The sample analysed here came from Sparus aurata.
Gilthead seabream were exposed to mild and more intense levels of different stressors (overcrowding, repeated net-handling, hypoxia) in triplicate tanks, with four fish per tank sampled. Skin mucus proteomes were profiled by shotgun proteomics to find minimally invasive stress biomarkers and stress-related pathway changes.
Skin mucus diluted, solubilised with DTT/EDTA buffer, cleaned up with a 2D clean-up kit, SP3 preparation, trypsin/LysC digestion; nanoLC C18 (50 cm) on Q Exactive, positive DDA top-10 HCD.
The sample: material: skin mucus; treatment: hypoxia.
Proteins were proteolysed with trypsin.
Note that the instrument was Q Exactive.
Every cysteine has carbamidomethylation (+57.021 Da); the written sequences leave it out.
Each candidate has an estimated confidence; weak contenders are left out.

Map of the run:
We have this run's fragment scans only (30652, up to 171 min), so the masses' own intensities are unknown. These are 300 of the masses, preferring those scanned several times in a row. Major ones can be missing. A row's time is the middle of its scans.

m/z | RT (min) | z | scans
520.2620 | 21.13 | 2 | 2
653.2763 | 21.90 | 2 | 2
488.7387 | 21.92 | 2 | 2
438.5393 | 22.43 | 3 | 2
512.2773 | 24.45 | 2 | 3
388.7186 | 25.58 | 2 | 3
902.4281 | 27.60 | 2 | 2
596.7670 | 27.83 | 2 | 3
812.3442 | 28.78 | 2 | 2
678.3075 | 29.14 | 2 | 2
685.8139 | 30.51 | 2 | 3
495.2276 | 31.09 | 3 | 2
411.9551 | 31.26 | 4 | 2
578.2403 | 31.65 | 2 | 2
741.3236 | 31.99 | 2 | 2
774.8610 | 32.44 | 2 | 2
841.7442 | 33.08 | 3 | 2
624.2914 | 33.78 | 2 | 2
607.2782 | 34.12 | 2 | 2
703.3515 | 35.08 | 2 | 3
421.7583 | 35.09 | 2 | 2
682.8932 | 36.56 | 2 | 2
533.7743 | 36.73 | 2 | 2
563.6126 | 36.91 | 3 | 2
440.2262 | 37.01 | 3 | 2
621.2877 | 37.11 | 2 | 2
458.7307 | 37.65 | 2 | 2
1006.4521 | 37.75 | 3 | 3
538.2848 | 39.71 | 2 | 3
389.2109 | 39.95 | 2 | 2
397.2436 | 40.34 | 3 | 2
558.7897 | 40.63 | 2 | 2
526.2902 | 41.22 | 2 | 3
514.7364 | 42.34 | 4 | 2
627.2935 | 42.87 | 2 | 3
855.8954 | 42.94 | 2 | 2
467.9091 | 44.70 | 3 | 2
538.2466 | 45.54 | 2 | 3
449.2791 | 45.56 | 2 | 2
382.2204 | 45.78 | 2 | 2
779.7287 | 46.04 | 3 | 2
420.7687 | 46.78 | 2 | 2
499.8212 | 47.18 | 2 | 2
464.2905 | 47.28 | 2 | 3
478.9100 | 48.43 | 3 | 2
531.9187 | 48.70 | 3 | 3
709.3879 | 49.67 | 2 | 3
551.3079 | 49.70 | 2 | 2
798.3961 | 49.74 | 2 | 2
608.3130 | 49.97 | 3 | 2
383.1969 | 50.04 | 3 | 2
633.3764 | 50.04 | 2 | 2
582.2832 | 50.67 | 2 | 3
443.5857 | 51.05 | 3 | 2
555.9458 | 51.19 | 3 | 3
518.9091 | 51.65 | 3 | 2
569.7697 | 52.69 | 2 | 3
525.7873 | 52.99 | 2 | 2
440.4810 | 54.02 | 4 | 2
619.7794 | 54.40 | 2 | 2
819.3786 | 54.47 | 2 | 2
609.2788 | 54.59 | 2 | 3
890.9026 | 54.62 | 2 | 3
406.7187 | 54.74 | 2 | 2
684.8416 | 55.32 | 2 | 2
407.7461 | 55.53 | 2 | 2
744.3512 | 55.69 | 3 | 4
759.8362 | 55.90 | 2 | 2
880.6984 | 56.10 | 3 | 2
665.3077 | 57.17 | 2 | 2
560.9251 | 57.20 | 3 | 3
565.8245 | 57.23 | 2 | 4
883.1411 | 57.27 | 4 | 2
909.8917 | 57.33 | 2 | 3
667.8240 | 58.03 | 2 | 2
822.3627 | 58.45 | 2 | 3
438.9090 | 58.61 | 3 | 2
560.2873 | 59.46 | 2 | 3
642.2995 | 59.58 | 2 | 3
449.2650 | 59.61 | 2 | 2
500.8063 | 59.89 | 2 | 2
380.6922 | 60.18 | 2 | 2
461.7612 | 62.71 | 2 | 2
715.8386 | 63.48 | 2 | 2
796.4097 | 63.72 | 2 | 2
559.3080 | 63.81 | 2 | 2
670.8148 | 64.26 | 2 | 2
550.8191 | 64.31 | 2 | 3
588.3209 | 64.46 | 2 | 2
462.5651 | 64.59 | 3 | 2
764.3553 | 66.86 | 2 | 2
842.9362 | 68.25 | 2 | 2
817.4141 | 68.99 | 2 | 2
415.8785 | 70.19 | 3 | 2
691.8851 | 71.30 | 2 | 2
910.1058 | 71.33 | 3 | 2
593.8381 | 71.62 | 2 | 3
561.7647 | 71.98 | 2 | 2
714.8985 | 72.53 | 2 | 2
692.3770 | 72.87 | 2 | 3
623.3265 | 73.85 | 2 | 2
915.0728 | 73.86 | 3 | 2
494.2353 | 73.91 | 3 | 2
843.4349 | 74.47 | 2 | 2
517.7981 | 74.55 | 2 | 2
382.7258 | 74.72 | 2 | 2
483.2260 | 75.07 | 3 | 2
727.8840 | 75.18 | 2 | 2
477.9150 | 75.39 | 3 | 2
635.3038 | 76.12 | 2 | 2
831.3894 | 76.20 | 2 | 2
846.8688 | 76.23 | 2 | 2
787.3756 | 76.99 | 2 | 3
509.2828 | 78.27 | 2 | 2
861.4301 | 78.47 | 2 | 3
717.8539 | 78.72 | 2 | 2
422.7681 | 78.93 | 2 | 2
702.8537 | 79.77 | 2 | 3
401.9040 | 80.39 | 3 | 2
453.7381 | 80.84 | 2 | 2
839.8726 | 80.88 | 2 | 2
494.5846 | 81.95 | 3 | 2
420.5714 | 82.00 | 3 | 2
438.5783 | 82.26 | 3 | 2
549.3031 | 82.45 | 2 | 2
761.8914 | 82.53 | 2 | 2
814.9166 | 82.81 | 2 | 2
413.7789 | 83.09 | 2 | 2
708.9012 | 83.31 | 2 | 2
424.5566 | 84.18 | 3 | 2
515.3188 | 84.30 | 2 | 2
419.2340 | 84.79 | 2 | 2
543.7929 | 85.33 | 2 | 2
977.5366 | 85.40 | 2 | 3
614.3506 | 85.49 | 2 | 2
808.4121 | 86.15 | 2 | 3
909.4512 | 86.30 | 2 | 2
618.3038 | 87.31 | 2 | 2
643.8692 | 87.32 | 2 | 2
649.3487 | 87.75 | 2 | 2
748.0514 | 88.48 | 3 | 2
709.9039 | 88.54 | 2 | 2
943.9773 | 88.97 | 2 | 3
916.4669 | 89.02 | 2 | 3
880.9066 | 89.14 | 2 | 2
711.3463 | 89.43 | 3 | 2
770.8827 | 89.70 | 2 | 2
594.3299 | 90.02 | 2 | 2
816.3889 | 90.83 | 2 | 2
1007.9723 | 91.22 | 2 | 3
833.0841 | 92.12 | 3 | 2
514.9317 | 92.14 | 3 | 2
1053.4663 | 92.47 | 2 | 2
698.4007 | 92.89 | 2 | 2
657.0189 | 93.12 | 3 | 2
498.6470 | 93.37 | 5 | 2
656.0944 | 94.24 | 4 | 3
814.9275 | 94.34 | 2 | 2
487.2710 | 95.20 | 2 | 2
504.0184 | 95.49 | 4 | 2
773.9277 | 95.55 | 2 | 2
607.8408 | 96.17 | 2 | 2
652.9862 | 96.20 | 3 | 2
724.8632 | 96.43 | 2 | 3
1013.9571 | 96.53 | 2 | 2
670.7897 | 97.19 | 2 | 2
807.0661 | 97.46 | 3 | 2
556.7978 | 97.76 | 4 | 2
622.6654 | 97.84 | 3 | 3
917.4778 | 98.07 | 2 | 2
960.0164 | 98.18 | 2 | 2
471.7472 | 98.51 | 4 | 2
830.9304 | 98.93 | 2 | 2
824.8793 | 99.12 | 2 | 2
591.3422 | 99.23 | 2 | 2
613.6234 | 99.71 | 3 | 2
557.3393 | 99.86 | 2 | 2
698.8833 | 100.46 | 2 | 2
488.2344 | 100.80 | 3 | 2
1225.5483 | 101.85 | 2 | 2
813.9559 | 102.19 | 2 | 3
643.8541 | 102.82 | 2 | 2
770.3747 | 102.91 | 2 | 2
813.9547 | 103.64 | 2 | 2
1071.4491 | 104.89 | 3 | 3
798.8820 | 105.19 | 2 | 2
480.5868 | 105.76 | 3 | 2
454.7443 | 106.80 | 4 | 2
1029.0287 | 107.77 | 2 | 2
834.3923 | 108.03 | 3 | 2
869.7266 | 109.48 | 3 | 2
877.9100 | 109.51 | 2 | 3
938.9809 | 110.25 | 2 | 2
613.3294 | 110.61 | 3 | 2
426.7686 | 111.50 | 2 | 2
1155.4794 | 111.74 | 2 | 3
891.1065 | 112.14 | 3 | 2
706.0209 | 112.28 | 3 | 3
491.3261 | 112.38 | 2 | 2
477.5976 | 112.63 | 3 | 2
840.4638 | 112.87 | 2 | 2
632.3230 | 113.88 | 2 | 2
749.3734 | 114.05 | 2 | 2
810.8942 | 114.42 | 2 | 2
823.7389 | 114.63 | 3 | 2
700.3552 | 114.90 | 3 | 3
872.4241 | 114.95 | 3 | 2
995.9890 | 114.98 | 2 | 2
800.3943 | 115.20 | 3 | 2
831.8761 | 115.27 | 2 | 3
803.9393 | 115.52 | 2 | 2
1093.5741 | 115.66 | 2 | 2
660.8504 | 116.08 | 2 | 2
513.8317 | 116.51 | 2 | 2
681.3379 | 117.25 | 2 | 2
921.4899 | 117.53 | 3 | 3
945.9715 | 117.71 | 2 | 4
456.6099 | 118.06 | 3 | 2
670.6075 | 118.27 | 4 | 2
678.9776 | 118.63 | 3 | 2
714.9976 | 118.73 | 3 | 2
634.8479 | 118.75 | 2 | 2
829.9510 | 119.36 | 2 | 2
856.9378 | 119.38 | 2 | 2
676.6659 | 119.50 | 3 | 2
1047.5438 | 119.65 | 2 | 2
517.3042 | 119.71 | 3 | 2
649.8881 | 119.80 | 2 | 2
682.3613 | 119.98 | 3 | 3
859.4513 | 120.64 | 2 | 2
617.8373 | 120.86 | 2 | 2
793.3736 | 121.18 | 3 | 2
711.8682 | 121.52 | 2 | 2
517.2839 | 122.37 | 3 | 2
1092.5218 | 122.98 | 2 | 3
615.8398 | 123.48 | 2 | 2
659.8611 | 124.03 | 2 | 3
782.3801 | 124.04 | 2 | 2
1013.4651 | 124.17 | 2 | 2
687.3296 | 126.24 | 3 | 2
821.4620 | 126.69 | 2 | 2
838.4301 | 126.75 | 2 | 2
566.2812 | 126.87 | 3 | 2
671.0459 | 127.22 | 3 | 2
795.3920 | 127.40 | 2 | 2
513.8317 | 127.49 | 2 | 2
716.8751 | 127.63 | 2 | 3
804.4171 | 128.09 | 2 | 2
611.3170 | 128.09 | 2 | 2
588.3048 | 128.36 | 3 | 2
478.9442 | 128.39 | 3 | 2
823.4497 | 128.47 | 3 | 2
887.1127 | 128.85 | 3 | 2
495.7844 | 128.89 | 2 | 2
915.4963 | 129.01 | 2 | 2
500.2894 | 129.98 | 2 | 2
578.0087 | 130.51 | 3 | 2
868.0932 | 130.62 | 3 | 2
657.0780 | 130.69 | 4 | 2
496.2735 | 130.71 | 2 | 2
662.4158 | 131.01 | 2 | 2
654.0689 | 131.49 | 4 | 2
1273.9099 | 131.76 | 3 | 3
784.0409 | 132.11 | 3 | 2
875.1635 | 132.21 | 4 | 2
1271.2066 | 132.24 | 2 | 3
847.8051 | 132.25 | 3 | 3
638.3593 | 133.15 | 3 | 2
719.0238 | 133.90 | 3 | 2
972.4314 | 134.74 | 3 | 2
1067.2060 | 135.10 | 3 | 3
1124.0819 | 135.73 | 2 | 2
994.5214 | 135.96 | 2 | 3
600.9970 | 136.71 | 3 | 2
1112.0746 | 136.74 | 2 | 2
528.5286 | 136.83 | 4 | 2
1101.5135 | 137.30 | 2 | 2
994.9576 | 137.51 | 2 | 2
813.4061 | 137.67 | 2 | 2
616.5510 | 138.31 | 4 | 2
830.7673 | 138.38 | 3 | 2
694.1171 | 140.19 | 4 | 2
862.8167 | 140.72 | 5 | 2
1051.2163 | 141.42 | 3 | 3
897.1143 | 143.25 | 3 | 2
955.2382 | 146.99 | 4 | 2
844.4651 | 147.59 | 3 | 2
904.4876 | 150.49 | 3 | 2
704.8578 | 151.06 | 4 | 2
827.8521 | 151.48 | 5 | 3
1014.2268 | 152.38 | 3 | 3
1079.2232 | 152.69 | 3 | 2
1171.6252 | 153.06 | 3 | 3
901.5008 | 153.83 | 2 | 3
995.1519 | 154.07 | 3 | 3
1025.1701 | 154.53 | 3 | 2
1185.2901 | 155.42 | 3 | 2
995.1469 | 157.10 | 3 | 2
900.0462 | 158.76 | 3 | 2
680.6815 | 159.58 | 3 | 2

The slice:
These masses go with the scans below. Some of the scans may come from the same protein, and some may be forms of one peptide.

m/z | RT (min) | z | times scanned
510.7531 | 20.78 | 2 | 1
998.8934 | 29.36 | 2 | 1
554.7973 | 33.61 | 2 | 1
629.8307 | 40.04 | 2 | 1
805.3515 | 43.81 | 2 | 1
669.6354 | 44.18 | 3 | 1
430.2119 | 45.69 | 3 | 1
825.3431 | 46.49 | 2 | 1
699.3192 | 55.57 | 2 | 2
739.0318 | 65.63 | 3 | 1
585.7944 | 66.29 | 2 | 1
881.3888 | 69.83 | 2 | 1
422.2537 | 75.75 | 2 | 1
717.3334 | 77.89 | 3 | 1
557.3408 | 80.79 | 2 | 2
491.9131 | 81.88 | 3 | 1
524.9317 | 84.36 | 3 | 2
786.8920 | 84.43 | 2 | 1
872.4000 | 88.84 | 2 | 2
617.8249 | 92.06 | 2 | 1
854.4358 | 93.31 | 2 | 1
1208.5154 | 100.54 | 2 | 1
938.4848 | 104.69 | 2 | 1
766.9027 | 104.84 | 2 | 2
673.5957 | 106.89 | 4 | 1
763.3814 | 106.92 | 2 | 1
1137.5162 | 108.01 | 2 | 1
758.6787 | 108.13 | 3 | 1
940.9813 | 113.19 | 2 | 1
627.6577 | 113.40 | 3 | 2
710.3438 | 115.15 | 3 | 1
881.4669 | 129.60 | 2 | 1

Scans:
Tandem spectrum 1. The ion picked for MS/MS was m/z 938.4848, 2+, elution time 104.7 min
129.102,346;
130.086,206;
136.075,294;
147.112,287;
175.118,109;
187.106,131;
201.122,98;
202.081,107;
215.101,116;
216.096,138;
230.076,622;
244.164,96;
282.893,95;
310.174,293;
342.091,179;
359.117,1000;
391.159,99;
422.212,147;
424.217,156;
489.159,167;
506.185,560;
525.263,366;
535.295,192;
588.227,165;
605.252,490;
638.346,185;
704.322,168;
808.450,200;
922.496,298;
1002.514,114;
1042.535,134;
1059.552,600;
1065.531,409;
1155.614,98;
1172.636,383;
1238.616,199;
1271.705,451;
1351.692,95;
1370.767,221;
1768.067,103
Matches:
1) DNEFVVIHNGIITNYK | 99%
Source protein: glutamine--fructose-6-phosphate transaminase (isomerizing) (GFPT2, A0A671WFI5)
Ions assigned: y1-H2O (129.102) | y1-NH3 (130.086) | imm. Y (136.075) | y1 (147.112) | a2 (202.081) | internal TN (216.096) | b2 (230.076) | y2 (310.174) | b3-NH3 (342.091) | b3 (359.117) | internal NEF (391.159) | internal IHNG (422.212) | y3 (424.217) | b4-NH3 (489.159) | b4 (506.185) | y4 (525.263) | b5-NH3 (588.227) | b5 (605.252) | y5 (638.346) | b6 (704.322) | y7 (808.450) | y8 (922.496) | y9 (1059.552) | y10-NH3 (1155.614) | y10 (1172.636) | b11 (1238.616) | y11 (1271.705) | b12 (1351.692) | y12 (1370.767)

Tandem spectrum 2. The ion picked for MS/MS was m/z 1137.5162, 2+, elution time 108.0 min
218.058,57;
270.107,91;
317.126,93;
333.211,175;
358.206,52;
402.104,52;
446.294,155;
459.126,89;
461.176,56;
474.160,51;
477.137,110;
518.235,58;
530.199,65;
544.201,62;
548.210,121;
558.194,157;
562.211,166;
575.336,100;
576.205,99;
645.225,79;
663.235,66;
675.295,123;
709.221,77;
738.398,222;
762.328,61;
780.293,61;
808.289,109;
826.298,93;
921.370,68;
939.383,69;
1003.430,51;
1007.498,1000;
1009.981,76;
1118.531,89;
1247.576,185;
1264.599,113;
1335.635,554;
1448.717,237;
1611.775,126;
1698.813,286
Matches:
1) DGSCGVSYIAQEPGDYEISVK | 99%
Source protein: Filamin B (FLNB, A0A671XU40)
Ions assigned: internal CG (218.058) | internal PGD (270.107) | internal CGV (317.126) | y3 (333.211) | b4-H2O (402.104) | y4 (446.294) | b5-H2O (459.126) | b5 (477.137) | a6 (548.210) | b6-H2O (558.194) | internal PGDYE (562.211) | y5 (575.336) | b6 (576.205) | b7-H2O (645.225) | b7 (663.235) | internal PGDYEI (675.295) | y6 (738.398) | b8-H2O (808.289) | b8 (826.298) | b9-H2O (921.370) | b9 (939.383) | y9 (1007.498) | y10-H2O (1118.531) | y11-NH3 (1247.576) | y11 (1264.599) | y12 (1335.635) | y13 (1448.717) | y14 (1611.775) | y15 (1698.813)

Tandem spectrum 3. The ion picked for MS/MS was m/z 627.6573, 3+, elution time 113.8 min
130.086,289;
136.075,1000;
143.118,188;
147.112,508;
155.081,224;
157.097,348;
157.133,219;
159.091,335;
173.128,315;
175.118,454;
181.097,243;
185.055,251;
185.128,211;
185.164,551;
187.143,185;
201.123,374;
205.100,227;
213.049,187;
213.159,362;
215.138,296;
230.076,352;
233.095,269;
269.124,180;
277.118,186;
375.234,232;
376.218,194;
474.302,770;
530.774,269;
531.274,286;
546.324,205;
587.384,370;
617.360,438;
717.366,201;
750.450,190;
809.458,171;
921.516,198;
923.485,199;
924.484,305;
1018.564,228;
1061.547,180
Matches:
1) VIYCPTEPGNYIVSIR | 99%
Source protein: Filamin B (FLNB, A0A671XU40)
Ions assigned: imm. Y (136.075) | y1 (175.118) | a2 (185.164) | b2 (213.159) | internal PGN (269.124) | y3 (375.234) | b3 (376.218) | y4 (474.302) | y5 (587.384) | y6 (750.450) | y8 (921.516) | y9 (1018.564)

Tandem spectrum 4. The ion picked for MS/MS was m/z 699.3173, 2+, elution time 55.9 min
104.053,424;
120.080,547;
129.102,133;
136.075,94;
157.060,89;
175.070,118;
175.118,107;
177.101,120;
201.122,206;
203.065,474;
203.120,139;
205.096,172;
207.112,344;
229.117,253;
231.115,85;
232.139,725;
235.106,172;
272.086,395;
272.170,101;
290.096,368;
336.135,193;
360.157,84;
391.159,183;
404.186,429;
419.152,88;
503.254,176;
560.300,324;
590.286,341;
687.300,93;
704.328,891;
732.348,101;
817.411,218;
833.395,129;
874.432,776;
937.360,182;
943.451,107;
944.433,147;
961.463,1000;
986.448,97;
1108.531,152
Matches:
1) SDSFSGINSVGDGR | 99%
Source protein: glutamine--fructose-6-phosphate transaminase (isomerizing) (GFPT2, A0A671WFI5)
Ions assigned: imm. F (120.080) | a2 (175.070) | y1 (175.118) | b2 (203.065) | internal SF-CO (207.112) | y2 (232.139) | internal SF (235.106) | b3-H2O (272.086) | b3 (290.096) | y4 (404.186) | b4-H2O (419.152) | y5 (503.254) | y6 (590.286) | y7-NH3 (687.300) | y7 (704.328) | y8 (817.411) | y9 (874.432) | y10-H2O (943.451) | y10-NH3 (944.433) | y10 (961.463) | y11 (1108.531)

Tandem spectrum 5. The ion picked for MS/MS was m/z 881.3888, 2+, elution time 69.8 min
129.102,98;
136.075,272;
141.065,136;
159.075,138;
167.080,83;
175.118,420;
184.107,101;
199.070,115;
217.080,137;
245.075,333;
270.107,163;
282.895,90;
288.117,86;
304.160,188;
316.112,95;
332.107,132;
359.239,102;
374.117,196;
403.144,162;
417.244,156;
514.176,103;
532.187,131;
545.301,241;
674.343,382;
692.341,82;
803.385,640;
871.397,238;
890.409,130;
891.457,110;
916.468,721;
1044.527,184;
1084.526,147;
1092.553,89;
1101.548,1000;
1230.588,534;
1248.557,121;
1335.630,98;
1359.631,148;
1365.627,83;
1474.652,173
Matches:
1) ASEDEEGQLEEQIER | 99%
Source protein: Nuclear cap binding protein subunit 1 (NCBP1, A0A671UH97)
Ions assigned: b2-H2O (141.065) | b2 (159.075) | y1 (175.118) | internal SE-H2O (199.070) | internal SE (217.080) | internal ED (245.075) | b3-H2O (270.107) | b3 (288.117) | y2 (304.160) | internal EEG (316.112) | internal SED (332.107) | internal EDE (374.117) | b4 (403.144) | y3 (417.244) | b5-H2O (514.176) | b5 (532.187) | y4 (545.301) | y5 (674.343) | y6 (803.385) | y7 (916.468) | y8 (1044.527) | y9-NH3 (1084.526) | y9 (1101.548) | y10 (1230.588) | y11 (1359.631) | y12 (1474.652)

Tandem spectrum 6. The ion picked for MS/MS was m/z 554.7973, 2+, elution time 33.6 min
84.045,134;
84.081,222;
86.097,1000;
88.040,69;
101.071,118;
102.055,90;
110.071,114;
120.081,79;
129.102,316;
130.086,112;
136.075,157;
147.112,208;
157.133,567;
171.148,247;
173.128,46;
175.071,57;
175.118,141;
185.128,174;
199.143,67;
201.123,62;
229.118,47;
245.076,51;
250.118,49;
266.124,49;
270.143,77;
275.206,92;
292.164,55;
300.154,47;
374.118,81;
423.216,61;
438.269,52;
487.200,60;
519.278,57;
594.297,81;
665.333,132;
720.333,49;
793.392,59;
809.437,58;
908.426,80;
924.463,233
Matches:
1) ALDEELYKK | 99%
Source protein: glutamine--fructose-6-phosphate transaminase (isomerizing) (GFPT2, A0A671WFI5)
Ions assigned: imm. E-H2O (84.045) | imm. K-NH3 (84.081) | imm. L/I (86.097) | imm. D (88.040) | imm. E (102.055) | y1-H2O (129.102) | y1-NH3 (130.086) | imm. Y (136.075) | y1 (147.112) | a2 (157.133) | b2 (185.128) | internal LD-CO (201.123) | internal LD (229.118) | internal DE (245.076) | y2 (275.206) | internal YK (292.164) | b3 (300.154) | internal DEE (374.118) | y3 (438.269) | internal LDEE (487.200) | y8^2 (519.278) | y6 (809.437) | y7 (924.463)

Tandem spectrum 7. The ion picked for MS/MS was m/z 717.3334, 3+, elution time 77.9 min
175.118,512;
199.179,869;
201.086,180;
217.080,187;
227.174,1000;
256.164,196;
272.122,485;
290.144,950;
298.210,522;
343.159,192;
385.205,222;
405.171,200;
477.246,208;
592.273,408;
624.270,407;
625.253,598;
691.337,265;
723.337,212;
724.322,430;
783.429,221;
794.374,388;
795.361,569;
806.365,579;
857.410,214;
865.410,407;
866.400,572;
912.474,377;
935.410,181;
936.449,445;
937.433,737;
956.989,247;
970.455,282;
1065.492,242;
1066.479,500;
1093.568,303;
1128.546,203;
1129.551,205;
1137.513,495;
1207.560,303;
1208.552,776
Matches:
1) AAELREIETDSEDVDMQAK | 99%
Source protein: THO complex 1 (THOC1, A0A671XYG0)
Ions assigned: b3 (272.122) | b4 (385.205) | y4 (477.246) | y5 (592.273) | y6 (691.337) | b7 (783.429) | y7 (806.365) | b8 (912.474) | y8 (935.410) | b10 (1128.546) | b10 isotope (1129.551)

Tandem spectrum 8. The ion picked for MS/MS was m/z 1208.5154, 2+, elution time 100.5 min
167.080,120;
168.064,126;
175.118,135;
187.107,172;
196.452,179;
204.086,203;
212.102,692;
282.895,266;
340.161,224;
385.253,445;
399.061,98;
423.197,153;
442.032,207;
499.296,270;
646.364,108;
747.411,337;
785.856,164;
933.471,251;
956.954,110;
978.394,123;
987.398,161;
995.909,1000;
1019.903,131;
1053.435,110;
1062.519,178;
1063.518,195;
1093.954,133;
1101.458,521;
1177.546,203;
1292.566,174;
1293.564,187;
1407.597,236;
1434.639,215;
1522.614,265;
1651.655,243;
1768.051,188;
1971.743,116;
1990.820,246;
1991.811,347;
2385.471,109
Matches:
1) DVPNPNQEDDDDEGETFNPLR | 99%
Source protein: Nuclear cap binding protein subunit 1 (NCBP1, A0A671UH97)
Ions assigned: y1 (175.118) | a2 (187.107) | internal PN (212.102) | internal PNQ (340.161) | y3 (385.253) | internal PNPN (423.197) | y4 (499.296) | y5 (646.364) | y6 (747.411) | y8 (933.471) | y17-NH3^2 (987.398) | y17^2 (995.909) | y9 (1062.519) | y9 isotope (1063.518) | y19^2 (1101.458) | y10 (1177.546) | y11 (1292.566) | y11 isotope (1293.564) | y12 (1407.597) | y13 (1522.614) | y14 (1651.655) | y17 (1990.820) | y17 isotope (1991.811)

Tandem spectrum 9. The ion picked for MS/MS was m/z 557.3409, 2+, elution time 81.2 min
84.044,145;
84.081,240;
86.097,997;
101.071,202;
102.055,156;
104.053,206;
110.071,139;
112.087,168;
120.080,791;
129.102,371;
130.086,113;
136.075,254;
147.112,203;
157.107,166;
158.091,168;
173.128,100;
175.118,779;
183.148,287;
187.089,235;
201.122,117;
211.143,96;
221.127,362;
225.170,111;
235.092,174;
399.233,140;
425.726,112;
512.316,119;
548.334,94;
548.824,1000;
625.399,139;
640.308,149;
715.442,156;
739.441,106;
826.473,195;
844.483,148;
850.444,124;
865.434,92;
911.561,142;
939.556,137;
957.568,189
Matches:
1) RLEIINSLR | 99%
Source protein: glutamine--fructose-6-phosphate transaminase (isomerizing) (GFPT2, A0A671WFI5)
Ions assigned: imm. E-H2O (84.044) | imm. L/I (86.097) | imm. E (102.055) | imm. R-NH3 (112.087) | y1-H2O (157.107) | y1-NH3 (158.091) | internal SL-CO (173.128) | y1 (175.118) | internal SL (201.122) | b3 (399.233) | b4 (512.316) | precursor-H2O^2 (548.334) | precursor-NH3^2 (548.824) | b5 (625.399) | y6 (715.442) | b6 (739.441) | b7 (826.473) | y7 (844.483) | a8 (911.561) | b8 (939.556) | y8 (957.568)

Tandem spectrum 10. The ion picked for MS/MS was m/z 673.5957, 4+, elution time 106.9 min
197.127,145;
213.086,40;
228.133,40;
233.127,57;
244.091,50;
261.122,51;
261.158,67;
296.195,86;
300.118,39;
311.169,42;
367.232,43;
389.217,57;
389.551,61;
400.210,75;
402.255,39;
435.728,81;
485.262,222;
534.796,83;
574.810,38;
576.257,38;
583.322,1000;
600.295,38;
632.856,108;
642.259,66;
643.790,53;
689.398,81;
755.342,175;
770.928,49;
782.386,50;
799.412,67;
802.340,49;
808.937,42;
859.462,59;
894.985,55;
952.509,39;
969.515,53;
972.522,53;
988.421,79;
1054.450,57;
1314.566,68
Matches:
1) FNDQHIPDSPYLVPVVAPANDARR | 99%
Source protein: Filamin B (FLNB, A0A671XU40)
Ions assigned: internal VP (197.127) | internal PD (213.086) | internal PY-CO (233.127) | internal DQ (244.091) | internal PY (261.122) | internal VPV (296.195) | internal PDS (300.118) | internal PVVA (367.232) | y11^3 (389.217) | y11^3 isotope (389.551) | y7^2 (400.210) | y3 (402.255) | y8^2 (435.728) | y9^2 (485.262) | y10^2 (534.796) | y11-NH3^2 (574.810) | b10^2 (576.257) | y11^2 (583.322) | y12^2 (632.856) | b5 (642.259) | y13^2 (689.398) | b6 (755.342) | y14^2 (770.928) | y7-NH3 (782.386) | y7 (799.412) | y9 (969.515) | b9 (1054.450) | b11 (1314.566)

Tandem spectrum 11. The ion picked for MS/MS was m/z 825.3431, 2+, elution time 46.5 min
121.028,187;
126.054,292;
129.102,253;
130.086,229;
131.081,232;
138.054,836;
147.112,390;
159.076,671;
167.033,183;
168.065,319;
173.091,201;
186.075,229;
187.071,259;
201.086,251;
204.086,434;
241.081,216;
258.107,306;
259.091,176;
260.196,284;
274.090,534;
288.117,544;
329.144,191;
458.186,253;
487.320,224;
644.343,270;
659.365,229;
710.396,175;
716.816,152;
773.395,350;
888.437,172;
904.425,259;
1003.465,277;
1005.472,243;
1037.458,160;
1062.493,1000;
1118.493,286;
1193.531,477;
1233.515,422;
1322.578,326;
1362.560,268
Matches:
1) TGEEDDDDNGDNLLK | 99%
Source protein: THO complex 1 (THOC1, A0A671XYG0)
Ions assigned: y1-H2O (129.102) | y1-NH3 (130.086) | a2 (131.081) | y1 (147.112) | b2 (159.076) | y2 (260.196) | b3 (288.117) | y4 (487.320) | y6 (659.365) | y8 (888.437) | y9 (1003.465) | y10 (1118.493) | y11 (1233.515) | y12 (1362.560)

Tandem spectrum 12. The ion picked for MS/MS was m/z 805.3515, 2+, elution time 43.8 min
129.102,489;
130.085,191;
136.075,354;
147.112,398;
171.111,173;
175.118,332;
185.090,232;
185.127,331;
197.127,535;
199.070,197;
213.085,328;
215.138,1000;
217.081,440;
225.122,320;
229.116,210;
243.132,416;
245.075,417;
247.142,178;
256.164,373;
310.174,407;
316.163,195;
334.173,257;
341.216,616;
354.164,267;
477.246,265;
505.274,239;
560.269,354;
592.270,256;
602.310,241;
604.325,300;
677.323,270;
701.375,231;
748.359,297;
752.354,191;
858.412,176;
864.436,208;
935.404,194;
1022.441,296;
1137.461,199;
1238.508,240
Relative to scan 7, this peptide measures about 540.29 Da lighter. Recurring here: that scan's y4, y5 and y8. Shifted by that mass: scan 7's b7 to 243.132 (b2 here).
Matches:
1) EIETDSEDVDMQAK | 99%
Source protein: THO complex 1 (THOC1, A0A671XYG0)
Ions assigned: y1-H2O (129.102) | y1-NH3 (130.085) | y1 (147.112) | a2 (215.138) | b2-H2O (225.122) | b2 (243.132) | b3-H2O (354.164) | y4 (477.246) | y5 (592.270) | y8 (935.404) | y9 (1022.441) | y10 (1137.461) | y11 (1238.508)

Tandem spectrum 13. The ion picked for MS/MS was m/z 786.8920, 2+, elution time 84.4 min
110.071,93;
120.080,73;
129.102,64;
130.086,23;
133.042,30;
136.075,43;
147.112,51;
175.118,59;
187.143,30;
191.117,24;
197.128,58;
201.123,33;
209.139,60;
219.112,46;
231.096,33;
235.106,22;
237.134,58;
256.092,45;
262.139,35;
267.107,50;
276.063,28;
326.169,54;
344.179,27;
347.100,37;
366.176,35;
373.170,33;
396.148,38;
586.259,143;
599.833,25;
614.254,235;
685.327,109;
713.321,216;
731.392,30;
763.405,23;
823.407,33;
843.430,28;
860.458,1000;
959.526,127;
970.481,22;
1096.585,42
Matches:
1) FAEEHVPGSPFTVR | 90%
Source protein: Filamin B (FLNB, A0A671XU40)
Ions assigned: imm. H (110.071) | imm. F (120.080) | y1 (175.118) | a2 (191.117) | internal VP (197.128) | internal TV (201.123) | internal HV-CO (209.139) | b2 (219.112) | internal HV (237.134) | internal EH (267.107) | internal EHV (366.176) | internal EEH (396.148) | a5 (586.259) | b5 (614.254) | a6 (685.327) | b6 (713.321) | y7 (763.405) | y8-NH3 (843.430) | y8 (860.458) | y9 (959.526) | y10 (1096.585)

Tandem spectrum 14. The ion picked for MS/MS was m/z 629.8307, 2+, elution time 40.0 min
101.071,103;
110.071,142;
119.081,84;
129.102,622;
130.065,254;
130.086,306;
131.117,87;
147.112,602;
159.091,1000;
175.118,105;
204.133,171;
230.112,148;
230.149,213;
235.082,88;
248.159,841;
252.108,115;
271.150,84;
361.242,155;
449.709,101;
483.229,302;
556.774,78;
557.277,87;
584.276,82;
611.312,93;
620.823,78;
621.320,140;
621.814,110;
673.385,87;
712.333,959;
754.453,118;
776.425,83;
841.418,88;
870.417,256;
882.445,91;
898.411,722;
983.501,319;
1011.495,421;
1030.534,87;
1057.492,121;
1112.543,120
Matches:
1) RNPDTQWITK | 99%
Source protein: Ribosomal protein L15 (RPL15, A0A671W7R3)
Ions assigned: imm. Q (101.071) | y1-H2O (129.102) | y1-NH3 (130.086) | y1 (147.112) | imm. W (159.091) | internal TQ (230.112) | y2-H2O (230.149) | y2 (248.159) | b2 (271.150) | y3 (361.242) | b7^2 (449.709) | b4 (483.229) | b9^2 (556.774) | b9^2 isotope (557.277) | b5 (584.276) | precursor-H2O^2 (620.823) | precursor-NH3^2 (621.320) | b6 (712.333) | y6 (776.425) | a7 (870.417) | b7 (898.411) | a8 (983.501) | b8 (1011.495) | b9 (1112.543)

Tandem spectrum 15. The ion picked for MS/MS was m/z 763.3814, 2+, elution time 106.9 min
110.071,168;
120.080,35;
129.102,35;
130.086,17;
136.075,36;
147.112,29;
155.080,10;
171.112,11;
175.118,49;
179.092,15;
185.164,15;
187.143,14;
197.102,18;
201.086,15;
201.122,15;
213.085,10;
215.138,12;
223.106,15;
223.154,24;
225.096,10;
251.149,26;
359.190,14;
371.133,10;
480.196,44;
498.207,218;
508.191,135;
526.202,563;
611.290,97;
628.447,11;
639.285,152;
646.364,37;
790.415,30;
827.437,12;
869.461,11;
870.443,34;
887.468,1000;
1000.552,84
Matches:
1) FN[Ammonia-loss]GSHIPGSPFQVR | 35%
Source protein: Filamin B (FLNB, A0A671XU40), if the peptide is right
Ions assigned: imm. H (110.071) | imm. F (120.080) | internal PG (155.080) | y1 (175.118) | internal SH-CO (197.102) | internal HI-CO (223.154) | internal SH (225.096) | internal HI (251.149) | b4-H2O (371.133) | a5 (498.207) | b5-H2O (508.191) | b5 (526.202) | a6 (611.290) | b6 (639.285) | y5 (646.364) | y7 (790.415) | y8-H2O (869.461) | y8-NH3 (870.443) | y8 (887.468) | y9 (1000.552)

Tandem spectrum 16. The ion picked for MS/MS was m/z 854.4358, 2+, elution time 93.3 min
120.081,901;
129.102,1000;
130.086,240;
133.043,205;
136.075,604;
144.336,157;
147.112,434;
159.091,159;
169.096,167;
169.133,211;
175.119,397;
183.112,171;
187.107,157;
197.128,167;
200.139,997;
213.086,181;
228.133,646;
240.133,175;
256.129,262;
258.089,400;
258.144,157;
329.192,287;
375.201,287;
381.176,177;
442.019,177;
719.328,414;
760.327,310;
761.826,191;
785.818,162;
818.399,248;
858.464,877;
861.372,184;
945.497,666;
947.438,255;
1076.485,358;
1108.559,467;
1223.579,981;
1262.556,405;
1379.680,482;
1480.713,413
Matches:
1) NLTGVDYSPASVELSR | 90%
Source protein: EEF1A lysine methyltransferase 2 (EEF1AKMT2, A0A671TRC7)
Ions assigned: imm. Y (136.075) | internal PA (169.096) | y1 (175.119) | internal SV (187.107) | a2 (200.139) | b2 (228.133) | internal TGV-H2O (240.133) | internal SPA (256.129) | internal TGV (258.144) | y8 (858.464) | y9 (945.497) | b9 (947.438) | y10 (1108.559) | y11 (1223.579) | y13 (1379.680) | y14 (1480.713)

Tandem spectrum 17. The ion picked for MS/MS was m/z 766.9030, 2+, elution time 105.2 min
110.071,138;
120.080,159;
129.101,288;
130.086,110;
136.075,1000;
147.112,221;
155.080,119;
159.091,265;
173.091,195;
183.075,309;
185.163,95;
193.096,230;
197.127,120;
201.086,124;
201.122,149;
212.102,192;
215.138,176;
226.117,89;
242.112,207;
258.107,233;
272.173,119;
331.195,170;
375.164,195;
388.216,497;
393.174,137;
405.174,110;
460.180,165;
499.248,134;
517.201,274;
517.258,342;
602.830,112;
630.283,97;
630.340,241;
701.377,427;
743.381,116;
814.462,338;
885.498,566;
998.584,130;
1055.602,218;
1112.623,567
Matches:
1) EAGYGGLALAIEGPSK | 99%
Source protein: Filamin B (FLNB, A0A671XU40)
Ions assigned: y1-H2O (129.101) | y1-NH3 (130.086) | imm. Y (136.075) | y1 (147.112) | internal GP (155.080) | a2 (173.091) | b2-H2O (183.075) | b2 (201.086) | internal GPS (242.112) | b3 (258.107) | y3 (331.195) | y4 (388.216) | b5-H2O (460.180) | y5-H2O (499.248) | b6-H2O (517.201) | y5 (517.258) | b7-H2O (630.283) | y6 (630.340) | y7 (701.377) | y8 (814.462) | y9 (885.498) | y10 (998.584) | y11 (1055.602) | y12 (1112.623)

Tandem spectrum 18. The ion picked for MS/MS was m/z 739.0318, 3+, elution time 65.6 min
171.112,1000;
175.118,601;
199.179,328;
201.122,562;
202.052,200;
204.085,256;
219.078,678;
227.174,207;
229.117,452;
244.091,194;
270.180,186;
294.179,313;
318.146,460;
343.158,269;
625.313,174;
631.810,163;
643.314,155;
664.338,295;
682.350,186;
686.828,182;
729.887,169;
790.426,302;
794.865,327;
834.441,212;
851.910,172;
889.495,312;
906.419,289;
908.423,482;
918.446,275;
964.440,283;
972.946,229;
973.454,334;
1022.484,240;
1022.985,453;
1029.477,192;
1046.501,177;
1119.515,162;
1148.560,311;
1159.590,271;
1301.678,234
Matches:
1) AVVENLTDSHGEQAVNQQFK picked at isotope +1 | 99%
Source protein: Tetratricopeptide repeat protein 27 (TTC27, A0A671V743)
Ions assigned: b2 (171.112) | b3 (270.180) | y2 (294.179) | internal VEN (343.158) | y11^2 (643.314) | y5 (664.338) | y12^2 (686.828) | y14^2 (794.865) | y7 (834.441) | y16^2 (908.423) | y17-NH3^2 (964.440) | y17^2 (972.946) | y17^2 isotope (973.454) | y18^2 (1022.484) | y18^2 isotope (1022.985) | y10 (1148.560)

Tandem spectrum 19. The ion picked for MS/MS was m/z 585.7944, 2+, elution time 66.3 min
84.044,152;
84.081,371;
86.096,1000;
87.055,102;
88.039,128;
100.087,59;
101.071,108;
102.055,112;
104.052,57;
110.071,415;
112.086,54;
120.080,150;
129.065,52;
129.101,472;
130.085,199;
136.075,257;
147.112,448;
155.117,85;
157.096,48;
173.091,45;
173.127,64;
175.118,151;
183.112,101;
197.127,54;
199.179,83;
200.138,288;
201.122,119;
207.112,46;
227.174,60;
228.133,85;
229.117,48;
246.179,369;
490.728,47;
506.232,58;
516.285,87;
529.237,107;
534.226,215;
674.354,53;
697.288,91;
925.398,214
Matches:
1) EN[Ammonia-loss]GIHYIDVK | 35%
Source protein: Filamin B (FLNB, A0A671XU40), if the peptide is right
Ions assigned: imm. E-H2O (84.044) | imm. K-NH3 (84.081) | imm. L/I (86.096) | imm. D (88.039) | a1 (102.055) | imm. H (110.071) | y1-H2O (129.101) | y1-NH3 (130.085) | imm. Y (136.075) | y1 (147.112) | internal ID-CO (201.122) | internal ID (229.117) | y2 (246.179) | a5 (506.232) | internal HYID (529.237) | b5 (534.226) | b6 (697.288) | b8 (925.398)

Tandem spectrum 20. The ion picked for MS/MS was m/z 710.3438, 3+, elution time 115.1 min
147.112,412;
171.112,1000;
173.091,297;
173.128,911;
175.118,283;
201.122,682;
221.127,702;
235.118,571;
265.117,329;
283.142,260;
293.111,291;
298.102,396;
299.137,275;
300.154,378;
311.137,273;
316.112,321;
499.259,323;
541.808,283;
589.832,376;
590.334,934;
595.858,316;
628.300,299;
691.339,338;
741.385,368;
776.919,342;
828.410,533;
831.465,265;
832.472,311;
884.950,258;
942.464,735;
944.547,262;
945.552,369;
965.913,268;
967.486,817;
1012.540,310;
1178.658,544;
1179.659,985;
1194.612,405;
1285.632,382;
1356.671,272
Matches:
1) AVEYYFASDASAIIEHTNK | 99%
Source protein: glutamine--fructose-6-phosphate transaminase (isomerizing) (GFPT2, A0A671WFI5)
Ions assigned: y1 (147.112) | b2 (171.112) | y3-NH3^2 (173.091) | b3 (300.154) | y4 (499.259) | y5 (628.300) | y6 (741.385) | y9 (1012.540) | y12 (1285.632) | y13 (1356.671)
Likely co-fragmented peptide: EADLQQYVPHLQSNTILR (3+), giving y1 (175.118) | b3 (316.112) | y7 (831.465) | y8 (944.547) | y10 (1178.658)

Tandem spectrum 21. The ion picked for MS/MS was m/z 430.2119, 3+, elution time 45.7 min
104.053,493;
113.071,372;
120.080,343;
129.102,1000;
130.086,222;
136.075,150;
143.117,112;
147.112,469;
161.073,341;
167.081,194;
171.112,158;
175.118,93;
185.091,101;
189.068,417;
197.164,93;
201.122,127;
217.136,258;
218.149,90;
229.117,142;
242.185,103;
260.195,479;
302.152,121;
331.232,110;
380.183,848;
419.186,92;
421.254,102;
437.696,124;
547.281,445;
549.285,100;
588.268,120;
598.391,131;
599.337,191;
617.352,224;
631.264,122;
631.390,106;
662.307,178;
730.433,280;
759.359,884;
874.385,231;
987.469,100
Matches:
1) LGMLDPDERDK | 99%
Source protein: Peroxiredoxin-6 (prdx6, A0A671V7L5)
Ions assigned: imm. M (104.053) | y1-H2O (129.102) | y1-NH3 (130.086) | a2 (143.117) | y1 (147.112) | internal GM-CO (161.073) | b2 (171.112) | internal GM (189.068) | internal LD-CO (201.122) | internal LD (229.117) | b3 (302.152) | y6^2 (380.183) | y7^2 (437.696) | y4 (547.281) | y10^2 (588.268) | y5 (662.307) | y6 (759.359) | y7 (874.385) | y8 (987.469)

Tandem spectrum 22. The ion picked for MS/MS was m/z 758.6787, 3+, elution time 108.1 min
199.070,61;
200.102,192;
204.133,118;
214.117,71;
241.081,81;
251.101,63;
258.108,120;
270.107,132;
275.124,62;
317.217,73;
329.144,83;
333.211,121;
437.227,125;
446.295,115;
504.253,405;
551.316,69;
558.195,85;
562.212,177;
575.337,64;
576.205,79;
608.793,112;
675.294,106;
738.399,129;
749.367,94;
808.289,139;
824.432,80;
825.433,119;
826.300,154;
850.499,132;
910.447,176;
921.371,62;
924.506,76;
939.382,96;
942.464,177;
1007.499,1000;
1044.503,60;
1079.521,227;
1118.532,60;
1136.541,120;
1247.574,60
The same neutral mass as scan 2, in a different charge state and at about the same time. Shared peaks include scan 2's b6, b8, b9, y3, y4, y5, y6 and y9.
Matches:
1) DGSCGVSYIAQEPGDYEISVK | 99%
Source protein: Filamin B (FLNB, A0A671XU40)
Ions assigned: internal AQ (200.102) | internal SY (251.101) | internal QE (258.108) | internal PGD (270.107) | internal AQE (329.144) | y3 (333.211) | y4 (446.295) | y9^2 (504.253) | b6-H2O (558.195) | internal PGDYE (562.212) | y5 (575.337) | b6 (576.205) | internal PGDYEI (675.294) | y6 (738.399) | b8-H2O (808.289) | b8 (826.300) | y8 (910.447) | b9-H2O (921.371) | b9 (939.382) | y9 (1007.499) | y10-H2O (1118.532) | y10 (1136.541) | y11-NH3 (1247.574)

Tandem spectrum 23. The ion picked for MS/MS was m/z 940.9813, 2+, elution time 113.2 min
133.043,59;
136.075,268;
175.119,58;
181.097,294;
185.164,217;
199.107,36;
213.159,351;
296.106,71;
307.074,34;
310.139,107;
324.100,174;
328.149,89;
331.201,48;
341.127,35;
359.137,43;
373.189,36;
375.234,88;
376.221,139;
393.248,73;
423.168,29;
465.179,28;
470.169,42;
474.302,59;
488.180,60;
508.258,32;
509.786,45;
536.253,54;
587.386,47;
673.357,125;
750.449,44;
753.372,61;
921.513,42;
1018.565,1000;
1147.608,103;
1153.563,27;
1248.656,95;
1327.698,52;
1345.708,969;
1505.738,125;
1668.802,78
The same neutral mass as scan 3, in a different charge state. The peaks in common include that scan's b3, y1, y3, y4, y5, y6, y8 and y9.
Matches:
1) VIYCPTEPGNYIVSIR | 99%
Source protein: Filamin B (FLNB, A0A671XU40)
Ions assigned: imm. C(cam) (133.043) | imm. Y (136.075) | y1 (175.119) | internal PT-H2O (181.097) | a2 (185.164) | internal PT (199.107) | b2 (213.159) | internal YC-CO (296.106) | internal PTE-H2O (310.139) | internal YC (324.100) | internal PTE (328.149) | internal CPT-H2O (341.127) | internal CPT (359.137) | y3 (375.234) | b3 (376.221) | y4 (474.302) | internal CPTE (488.180) | a4 (508.258) | y9^2 (509.786) | b4 (536.253) | y5 (587.386) | y12^2 (673.357) | y6 (750.449) | y13^2 (753.372) | y8 (921.513) | y9 (1018.565) | y10 (1147.608) | y11 (1248.656) | y12-H2O (1327.698) | y12 (1345.708) | y13 (1505.738) | y14 (1668.802)

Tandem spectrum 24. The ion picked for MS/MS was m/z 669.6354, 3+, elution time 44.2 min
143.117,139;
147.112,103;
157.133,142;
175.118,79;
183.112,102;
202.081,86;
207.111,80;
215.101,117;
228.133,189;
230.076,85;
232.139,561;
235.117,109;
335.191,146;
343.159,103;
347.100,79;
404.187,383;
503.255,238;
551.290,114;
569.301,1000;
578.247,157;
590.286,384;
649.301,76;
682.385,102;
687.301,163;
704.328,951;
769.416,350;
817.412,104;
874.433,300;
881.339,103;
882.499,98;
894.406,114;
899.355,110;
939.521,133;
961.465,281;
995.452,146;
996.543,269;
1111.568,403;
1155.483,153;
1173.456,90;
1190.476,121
Against scan 4, the neutral mass is about 609.26 Da heavier. Shared peaks include that scan's y2, y4, y5, y6, y7, y8, y9 and y10. Shifted by that mass: that scan's b3 to 899.355 (b8 here).
Matches:
1) NSHNR[Deamidated]SDSFSGINSVGDGR | 85%
Source protein: glutamine--fructose-6-phosphate transaminase (isomerizing) (GFPT2, A0A671WFI5)
Ions assigned: y1 (175.118) | b2 (202.081) | internal IN (228.133) | internal GDG (230.076) | y2 (232.139) | y4 (404.187) | y5 (503.255) | y6 (590.286) | y7-NH3 (687.301) | y7 (704.328) | y8 (817.412) | y9 (874.433) | b8-H2O (881.339) | y17-H2O^2 (894.406) | b8 (899.355) | y10 (961.465) | b11-NH3 (1173.456) | b11 (1190.476)

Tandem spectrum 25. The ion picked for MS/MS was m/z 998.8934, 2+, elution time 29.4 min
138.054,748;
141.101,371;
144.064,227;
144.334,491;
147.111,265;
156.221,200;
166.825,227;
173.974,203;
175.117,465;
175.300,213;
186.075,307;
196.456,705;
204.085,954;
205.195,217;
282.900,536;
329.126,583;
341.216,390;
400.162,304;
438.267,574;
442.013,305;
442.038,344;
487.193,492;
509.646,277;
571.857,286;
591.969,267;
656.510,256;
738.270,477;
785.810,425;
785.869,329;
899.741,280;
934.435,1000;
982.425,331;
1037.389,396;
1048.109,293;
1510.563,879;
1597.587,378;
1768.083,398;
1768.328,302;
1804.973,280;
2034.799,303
Matches:
1) APCASPDSSSPMACNDSDK | 90%
Source protein: PRKC, apoptosis, WT1, regulator (PAWR, A0A671XCL4)
Ions assigned: a2 (141.101) | y1 (147.111) | b3 (329.126) | b4 (400.162) | b5 (487.193) | y6 (738.270) | y9 (1037.389) | y14 (1510.563) | y15 (1597.587)

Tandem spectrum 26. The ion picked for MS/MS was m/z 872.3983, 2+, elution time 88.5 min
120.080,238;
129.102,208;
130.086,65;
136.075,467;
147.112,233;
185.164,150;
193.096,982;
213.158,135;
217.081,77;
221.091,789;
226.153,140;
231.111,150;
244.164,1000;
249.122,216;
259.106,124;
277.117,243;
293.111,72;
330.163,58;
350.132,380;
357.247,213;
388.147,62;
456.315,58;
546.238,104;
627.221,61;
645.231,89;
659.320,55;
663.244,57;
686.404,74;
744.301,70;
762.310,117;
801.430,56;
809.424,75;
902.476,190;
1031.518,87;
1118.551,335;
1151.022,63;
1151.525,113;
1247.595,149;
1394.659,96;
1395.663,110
Matches:
1) GYEFESETDTEVIPK | 99%
Source protein: glutamine--fructose-6-phosphate transaminase (isomerizing) (GFPT2, A0A671WFI5)
Ions assigned: imm. F (120.080) | y1-H2O (129.102) | y1-NH3 (130.086) | imm. Y (136.075) | y1 (147.112) | internal VI-CO (185.164) | a2 (193.096) | internal VI (213.158) | internal ES (217.081) | b2 (221.091) | y2-H2O (226.153) | y2 (244.164) | internal EF-CO (249.122) | internal EF-H2O (259.106) | internal EF (277.117) | internal YE (293.111) | internal TEV (330.163) | b3 (350.132) | y3 (357.247) | y4 (456.315) | y6 (686.404) | y7 (801.430) | y8 (902.476) | y9 (1031.518) | y10 (1118.551) | y11 (1247.595) | y12 (1394.659) | y12 isotope (1395.663)

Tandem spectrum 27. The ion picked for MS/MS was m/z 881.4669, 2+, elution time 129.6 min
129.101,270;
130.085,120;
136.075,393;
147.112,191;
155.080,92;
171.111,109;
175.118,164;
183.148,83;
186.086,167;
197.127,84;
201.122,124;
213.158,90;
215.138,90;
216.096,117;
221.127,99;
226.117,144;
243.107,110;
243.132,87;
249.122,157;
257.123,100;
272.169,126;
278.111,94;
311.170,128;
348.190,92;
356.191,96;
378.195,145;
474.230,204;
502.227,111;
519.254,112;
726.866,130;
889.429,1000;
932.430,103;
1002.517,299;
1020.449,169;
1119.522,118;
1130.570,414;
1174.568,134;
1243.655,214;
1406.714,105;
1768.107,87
Matches:
1) LGANYLQLPVNCPFR | 90%
Source protein: Catalase (CAT, A0A671V6X8)
Ions assigned: imm. Y (136.075) | b2 (171.111) | y1 (175.118) | internal AN (186.086) | internal PV (197.127) | internal GAN (243.107) | internal NY (278.111) | internal PVN (311.170) | b4 (356.191) | b5-NH3 (502.227) | b5 (519.254) | y7 (889.429) | y8 (1002.517) | y9 (1130.570) | y10 (1243.655) | y11 (1406.714)

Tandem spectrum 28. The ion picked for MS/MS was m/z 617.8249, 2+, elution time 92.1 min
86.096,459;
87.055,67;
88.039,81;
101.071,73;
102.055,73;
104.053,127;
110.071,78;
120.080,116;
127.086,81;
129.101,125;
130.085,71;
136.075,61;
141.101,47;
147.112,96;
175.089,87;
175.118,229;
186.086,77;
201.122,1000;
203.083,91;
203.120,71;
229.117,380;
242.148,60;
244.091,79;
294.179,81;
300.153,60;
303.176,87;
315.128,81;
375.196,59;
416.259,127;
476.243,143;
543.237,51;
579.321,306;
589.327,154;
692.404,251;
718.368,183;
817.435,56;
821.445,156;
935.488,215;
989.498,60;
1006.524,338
Matches:
1) DIANELYLQR | 99%
Source protein: glutamine--fructose-6-phosphate transaminase (isomerizing) (GFPT2, A0A671WFI5)
Ions assigned: imm. L/I (86.096) | imm. N (87.055) | a1 (88.039) | imm. Q (101.071) | imm. E (102.055) | imm. Y (136.075) | y1 (175.118) | internal AN (186.086) | a2 (201.122) | b2 (229.117) | internal LQ (242.148) | internal NE (244.091) | b3 (300.153) | y2 (303.176) | internal ANE (315.128) | y3 (416.259) | b5 (543.237) | y4 (579.321) | y5 (692.404) | y6 (821.445) | y7 (935.488) | y8-NH3 (989.498) | y8 (1006.524)
Likely co-fragmented peptide: AMLQTDQMNVELTAER (3+), giving b2 (203.083) | y3 (375.196) | y4 (476.243) | y5 (589.327) | y6 (718.368) | y7 (817.435)

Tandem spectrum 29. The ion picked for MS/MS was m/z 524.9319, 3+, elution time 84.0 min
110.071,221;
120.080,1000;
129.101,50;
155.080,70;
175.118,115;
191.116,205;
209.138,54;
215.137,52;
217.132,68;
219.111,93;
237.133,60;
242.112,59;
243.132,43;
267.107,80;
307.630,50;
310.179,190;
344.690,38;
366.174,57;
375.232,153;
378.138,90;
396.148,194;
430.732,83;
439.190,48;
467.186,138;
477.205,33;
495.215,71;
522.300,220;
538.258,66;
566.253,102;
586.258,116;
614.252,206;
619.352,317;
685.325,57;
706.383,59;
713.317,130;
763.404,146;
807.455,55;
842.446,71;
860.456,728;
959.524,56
Same neutral mass as scan 13, at another charge and at about the same time. Recurring here: scan 13's b2, b5, b6, y1, y7, y8 and y9.
Matches:
1) FAEEHVPGSPFTVR | 99%
Source protein: Filamin B (FLNB, A0A671XU40)
Ions assigned: imm. H (110.071) | imm. F (120.080) | internal PG (155.080) | y1 (175.118) | a2 (191.116) | internal HV-CO (209.138) | b2 (219.111) | internal HV (237.133) | internal PGS (242.112) | internal EH (267.107) | b5^2 (307.630) | y5^2 (310.179) | y6-H2O^2 (344.690) | internal EHV (366.174) | y3 (375.232) | internal EEH-H2O (378.138) | internal EEH (396.148) | y8^2 (430.732) | internal AEEH (467.186) | internal EEHV (495.215) | y4 (522.300) | a5 (586.258) | b5 (614.252) | y5 (619.352) | a6 (685.325) | y6 (706.383) | b6 (713.317) | y7 (763.404) | y8-H2O (842.446) | y8 (860.456) | y9 (959.524)

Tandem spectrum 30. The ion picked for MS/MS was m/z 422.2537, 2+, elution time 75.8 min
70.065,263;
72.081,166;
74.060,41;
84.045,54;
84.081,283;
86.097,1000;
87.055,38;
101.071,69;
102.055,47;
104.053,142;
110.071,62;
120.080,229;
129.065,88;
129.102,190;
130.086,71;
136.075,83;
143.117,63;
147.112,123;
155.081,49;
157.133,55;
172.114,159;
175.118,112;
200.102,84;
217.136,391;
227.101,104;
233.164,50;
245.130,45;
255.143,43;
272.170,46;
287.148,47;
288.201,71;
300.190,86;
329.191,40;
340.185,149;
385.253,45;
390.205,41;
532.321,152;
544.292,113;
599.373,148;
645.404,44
Matches:
1) MLPELIK | 65%
Source protein: glutamine--fructose-6-phosphate transaminase (isomerizing) (GFPT2, A0A671WFI5), if the peptide is right
Ions assigned: imm. P (70.065) | imm. E-H2O (84.045) | imm. K-NH3 (84.081) | imm. L/I (86.097) | imm. E (102.055) | imm. M (104.053) | y1-H2O (129.102) | y1-NH3 (130.086) | y1 (147.112) | a2 (217.136) | internal PE (227.101) | b2 (245.130) | y5^2 (300.190) | internal LPE (340.185) | y5 (599.373)

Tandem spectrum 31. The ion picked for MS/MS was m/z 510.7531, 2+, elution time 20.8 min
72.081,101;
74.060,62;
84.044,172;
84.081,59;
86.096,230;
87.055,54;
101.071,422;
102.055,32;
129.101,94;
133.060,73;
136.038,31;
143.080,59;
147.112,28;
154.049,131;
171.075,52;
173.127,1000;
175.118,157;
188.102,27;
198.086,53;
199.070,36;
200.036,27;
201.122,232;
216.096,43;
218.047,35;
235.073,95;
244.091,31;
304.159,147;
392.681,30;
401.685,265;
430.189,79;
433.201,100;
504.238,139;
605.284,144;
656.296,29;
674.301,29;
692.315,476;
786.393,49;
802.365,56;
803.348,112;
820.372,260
Matches:
1) SLQSTAEER | 99%
Source protein: Ribosomal protein L15 (RPL15, A0A671W7R3)
Ions assigned: imm. T (74.060) | imm. E-H2O (84.044) | imm. L/I (86.096) | imm. Q (101.071) | imm. E (102.055) | a2 (173.127) | y1 (175.118) | internal QS-CO (188.102) | internal QS-H2O (198.086) | b2 (201.122) | internal QS (216.096) | y2 (304.159) | y7-H2O^2 (401.685) | y3 (433.201) | y4 (504.238) | y5 (605.284) | y6-H2O (674.301) | y6 (692.315) | y7-H2O (802.365) | y7-NH3 (803.348) | y7 (820.372)

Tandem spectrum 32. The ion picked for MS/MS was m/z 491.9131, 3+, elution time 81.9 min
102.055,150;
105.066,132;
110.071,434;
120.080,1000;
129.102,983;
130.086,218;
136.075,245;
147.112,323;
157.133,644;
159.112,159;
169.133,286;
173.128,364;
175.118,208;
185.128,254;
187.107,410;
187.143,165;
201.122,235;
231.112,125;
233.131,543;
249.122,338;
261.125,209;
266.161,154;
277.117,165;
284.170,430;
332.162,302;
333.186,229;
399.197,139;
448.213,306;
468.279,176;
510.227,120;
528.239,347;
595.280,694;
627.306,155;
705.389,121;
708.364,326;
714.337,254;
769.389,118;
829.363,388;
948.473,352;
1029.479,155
Matches:
1) M[Oxidation]IALSIDSVEDHK | 99%
Source protein: Peroxiredoxin-6 (prdx6, A0A671V7L5)
Ions assigned: imm. E (102.055) | imm. H (110.071) | y1-H2O (129.102) | y1-NH3 (130.086) | y1 (147.112) | a2 (233.131) | b2 (261.125) | y2-H2O (266.161) | y2 (284.170) | b3 (332.162) | y3 (399.197) | b5-CH4SO (468.279) | y4-H2O (510.227) | y4 (528.239) | y5 (627.306) | y6 (714.337) | y7 (829.363) | y9 (1029.479)

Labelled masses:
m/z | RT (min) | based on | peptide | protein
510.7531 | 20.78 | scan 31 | SLQSTAEER | RPL15
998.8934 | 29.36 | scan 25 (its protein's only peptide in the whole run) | APCASPDSSSPMACNDSDK | PAWR (rests on one peptide)
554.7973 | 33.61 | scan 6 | ALDEELYKK | GFPT2
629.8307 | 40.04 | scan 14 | RNPDTQWITK | RPL15
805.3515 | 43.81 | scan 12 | EIETDSEDVDMQAK | THOC1
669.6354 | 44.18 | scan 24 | NSHNR[Deamidated]SDSFSGINSVGDGR | GFPT2
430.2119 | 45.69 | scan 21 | LGMLDPDERDK | prdx6
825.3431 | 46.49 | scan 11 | TGEEDDDDNGDNLLK | THOC1
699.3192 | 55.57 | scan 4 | SDSFSGINSVGDGR | GFPT2
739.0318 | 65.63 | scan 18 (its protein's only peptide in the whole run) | AVVENLTDSHGEQAVNQQFK picked at isotope +1 | TTC27 (rests on one peptide)
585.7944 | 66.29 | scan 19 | EN[Ammonia-loss]GIHYIDVK (only a guess) | FLNB, if the peptide is right
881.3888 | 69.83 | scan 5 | ASEDEEGQLEEQIER | NCBP1
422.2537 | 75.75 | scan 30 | MLPELIK (uncertain) | GFPT2, if the peptide is right
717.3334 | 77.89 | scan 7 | AAELREIETDSEDVDMQAK | THOC1
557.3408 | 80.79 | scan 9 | RLEIINSLR | GFPT2
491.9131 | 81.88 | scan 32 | M[Oxidation]IALSIDSVEDHK | prdx6
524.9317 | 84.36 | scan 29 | FAEEHVPGSPFTVR | FLNB
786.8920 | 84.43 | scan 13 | FAEEHVPGSPFTVR | FLNB
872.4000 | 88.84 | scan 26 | GYEFESETDTEVIPK | GFPT2
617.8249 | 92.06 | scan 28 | DIANELYLQR | GFPT2
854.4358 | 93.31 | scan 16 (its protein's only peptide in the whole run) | NLTGVDYSPASVELSR | EEF1AKMT2 (rests on one peptide)
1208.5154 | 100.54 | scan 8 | DVPNPNQEDDDDEGETFNPLR | NCBP1
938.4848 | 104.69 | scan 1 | DNEFVVIHNGIITNYK | GFPT2
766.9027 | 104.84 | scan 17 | EAGYGGLALAIEGPSK | FLNB
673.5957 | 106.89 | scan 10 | FNDQHIPDSPYLVPVVAPANDARR | FLNB
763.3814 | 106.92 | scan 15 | FN[Ammonia-loss]GSHIPGSPFQVR (only a guess) | FLNB, if the peptide is right
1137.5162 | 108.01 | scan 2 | DGSCGVSYIAQEPGDYEISVK | FLNB
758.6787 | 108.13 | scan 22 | DGSCGVSYIAQEPGDYEISVK | FLNB
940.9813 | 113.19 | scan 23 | VIYCPTEPGNYIVSIR | FLNB
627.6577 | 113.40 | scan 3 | VIYCPTEPGNYIVSIR | FLNB
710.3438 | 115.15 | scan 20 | AVEYYFASDASAIIEHTNK | GFPT2
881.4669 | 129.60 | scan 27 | LGANYLQLPVNCPFR | CAT

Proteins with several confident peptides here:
- Scans 1, 4, 6, 9, 20, 24, 26 and 28: 8 peptides of glutamine--fructose-6-phosphate transaminase (isomerizing) (GFPT2, A0A671WFI5). These scans cover residues 68-76, 115-130, 140-154, 239-276, 507-515 and 533-542 of its 685 residues. Scan 30 may belong here too.
- Scans 2, 3, 10, 13, 17, 22, 23 and 29: 5 peptides of Filamin B (FLNB, A0A671XU40). These scans cover residues 2030-2045, 2060-2089 and 2246-2290 of its 2605 residues. Scans 15 and 19 may belong here too.
- Scans 5 and 8: 2 peptides of Nuclear cap binding protein subunit 1 (NCBP1, A0A671UH97). These scans cover residues 523-543 and 685-699 of its 795 residues.
- Scans 7, 11 and 12: 3 peptides of THO complex 1 (THOC1, A0A671XYG0). These scans cover residues 544-558 and 598-616 of its 658 residues.
- Scans 14 and 31: 2 peptides of Ribosomal protein L15 (RPL15, A0A671W7R3). These scans cover residues 97-105 and 144-153 of its 204 residues.
- Scans 21 and 32: 2 peptides of Peroxiredoxin-6 (prdx6, A0A671V7L5). These scans cover residues 67-79 and 112-122 of its 229 residues.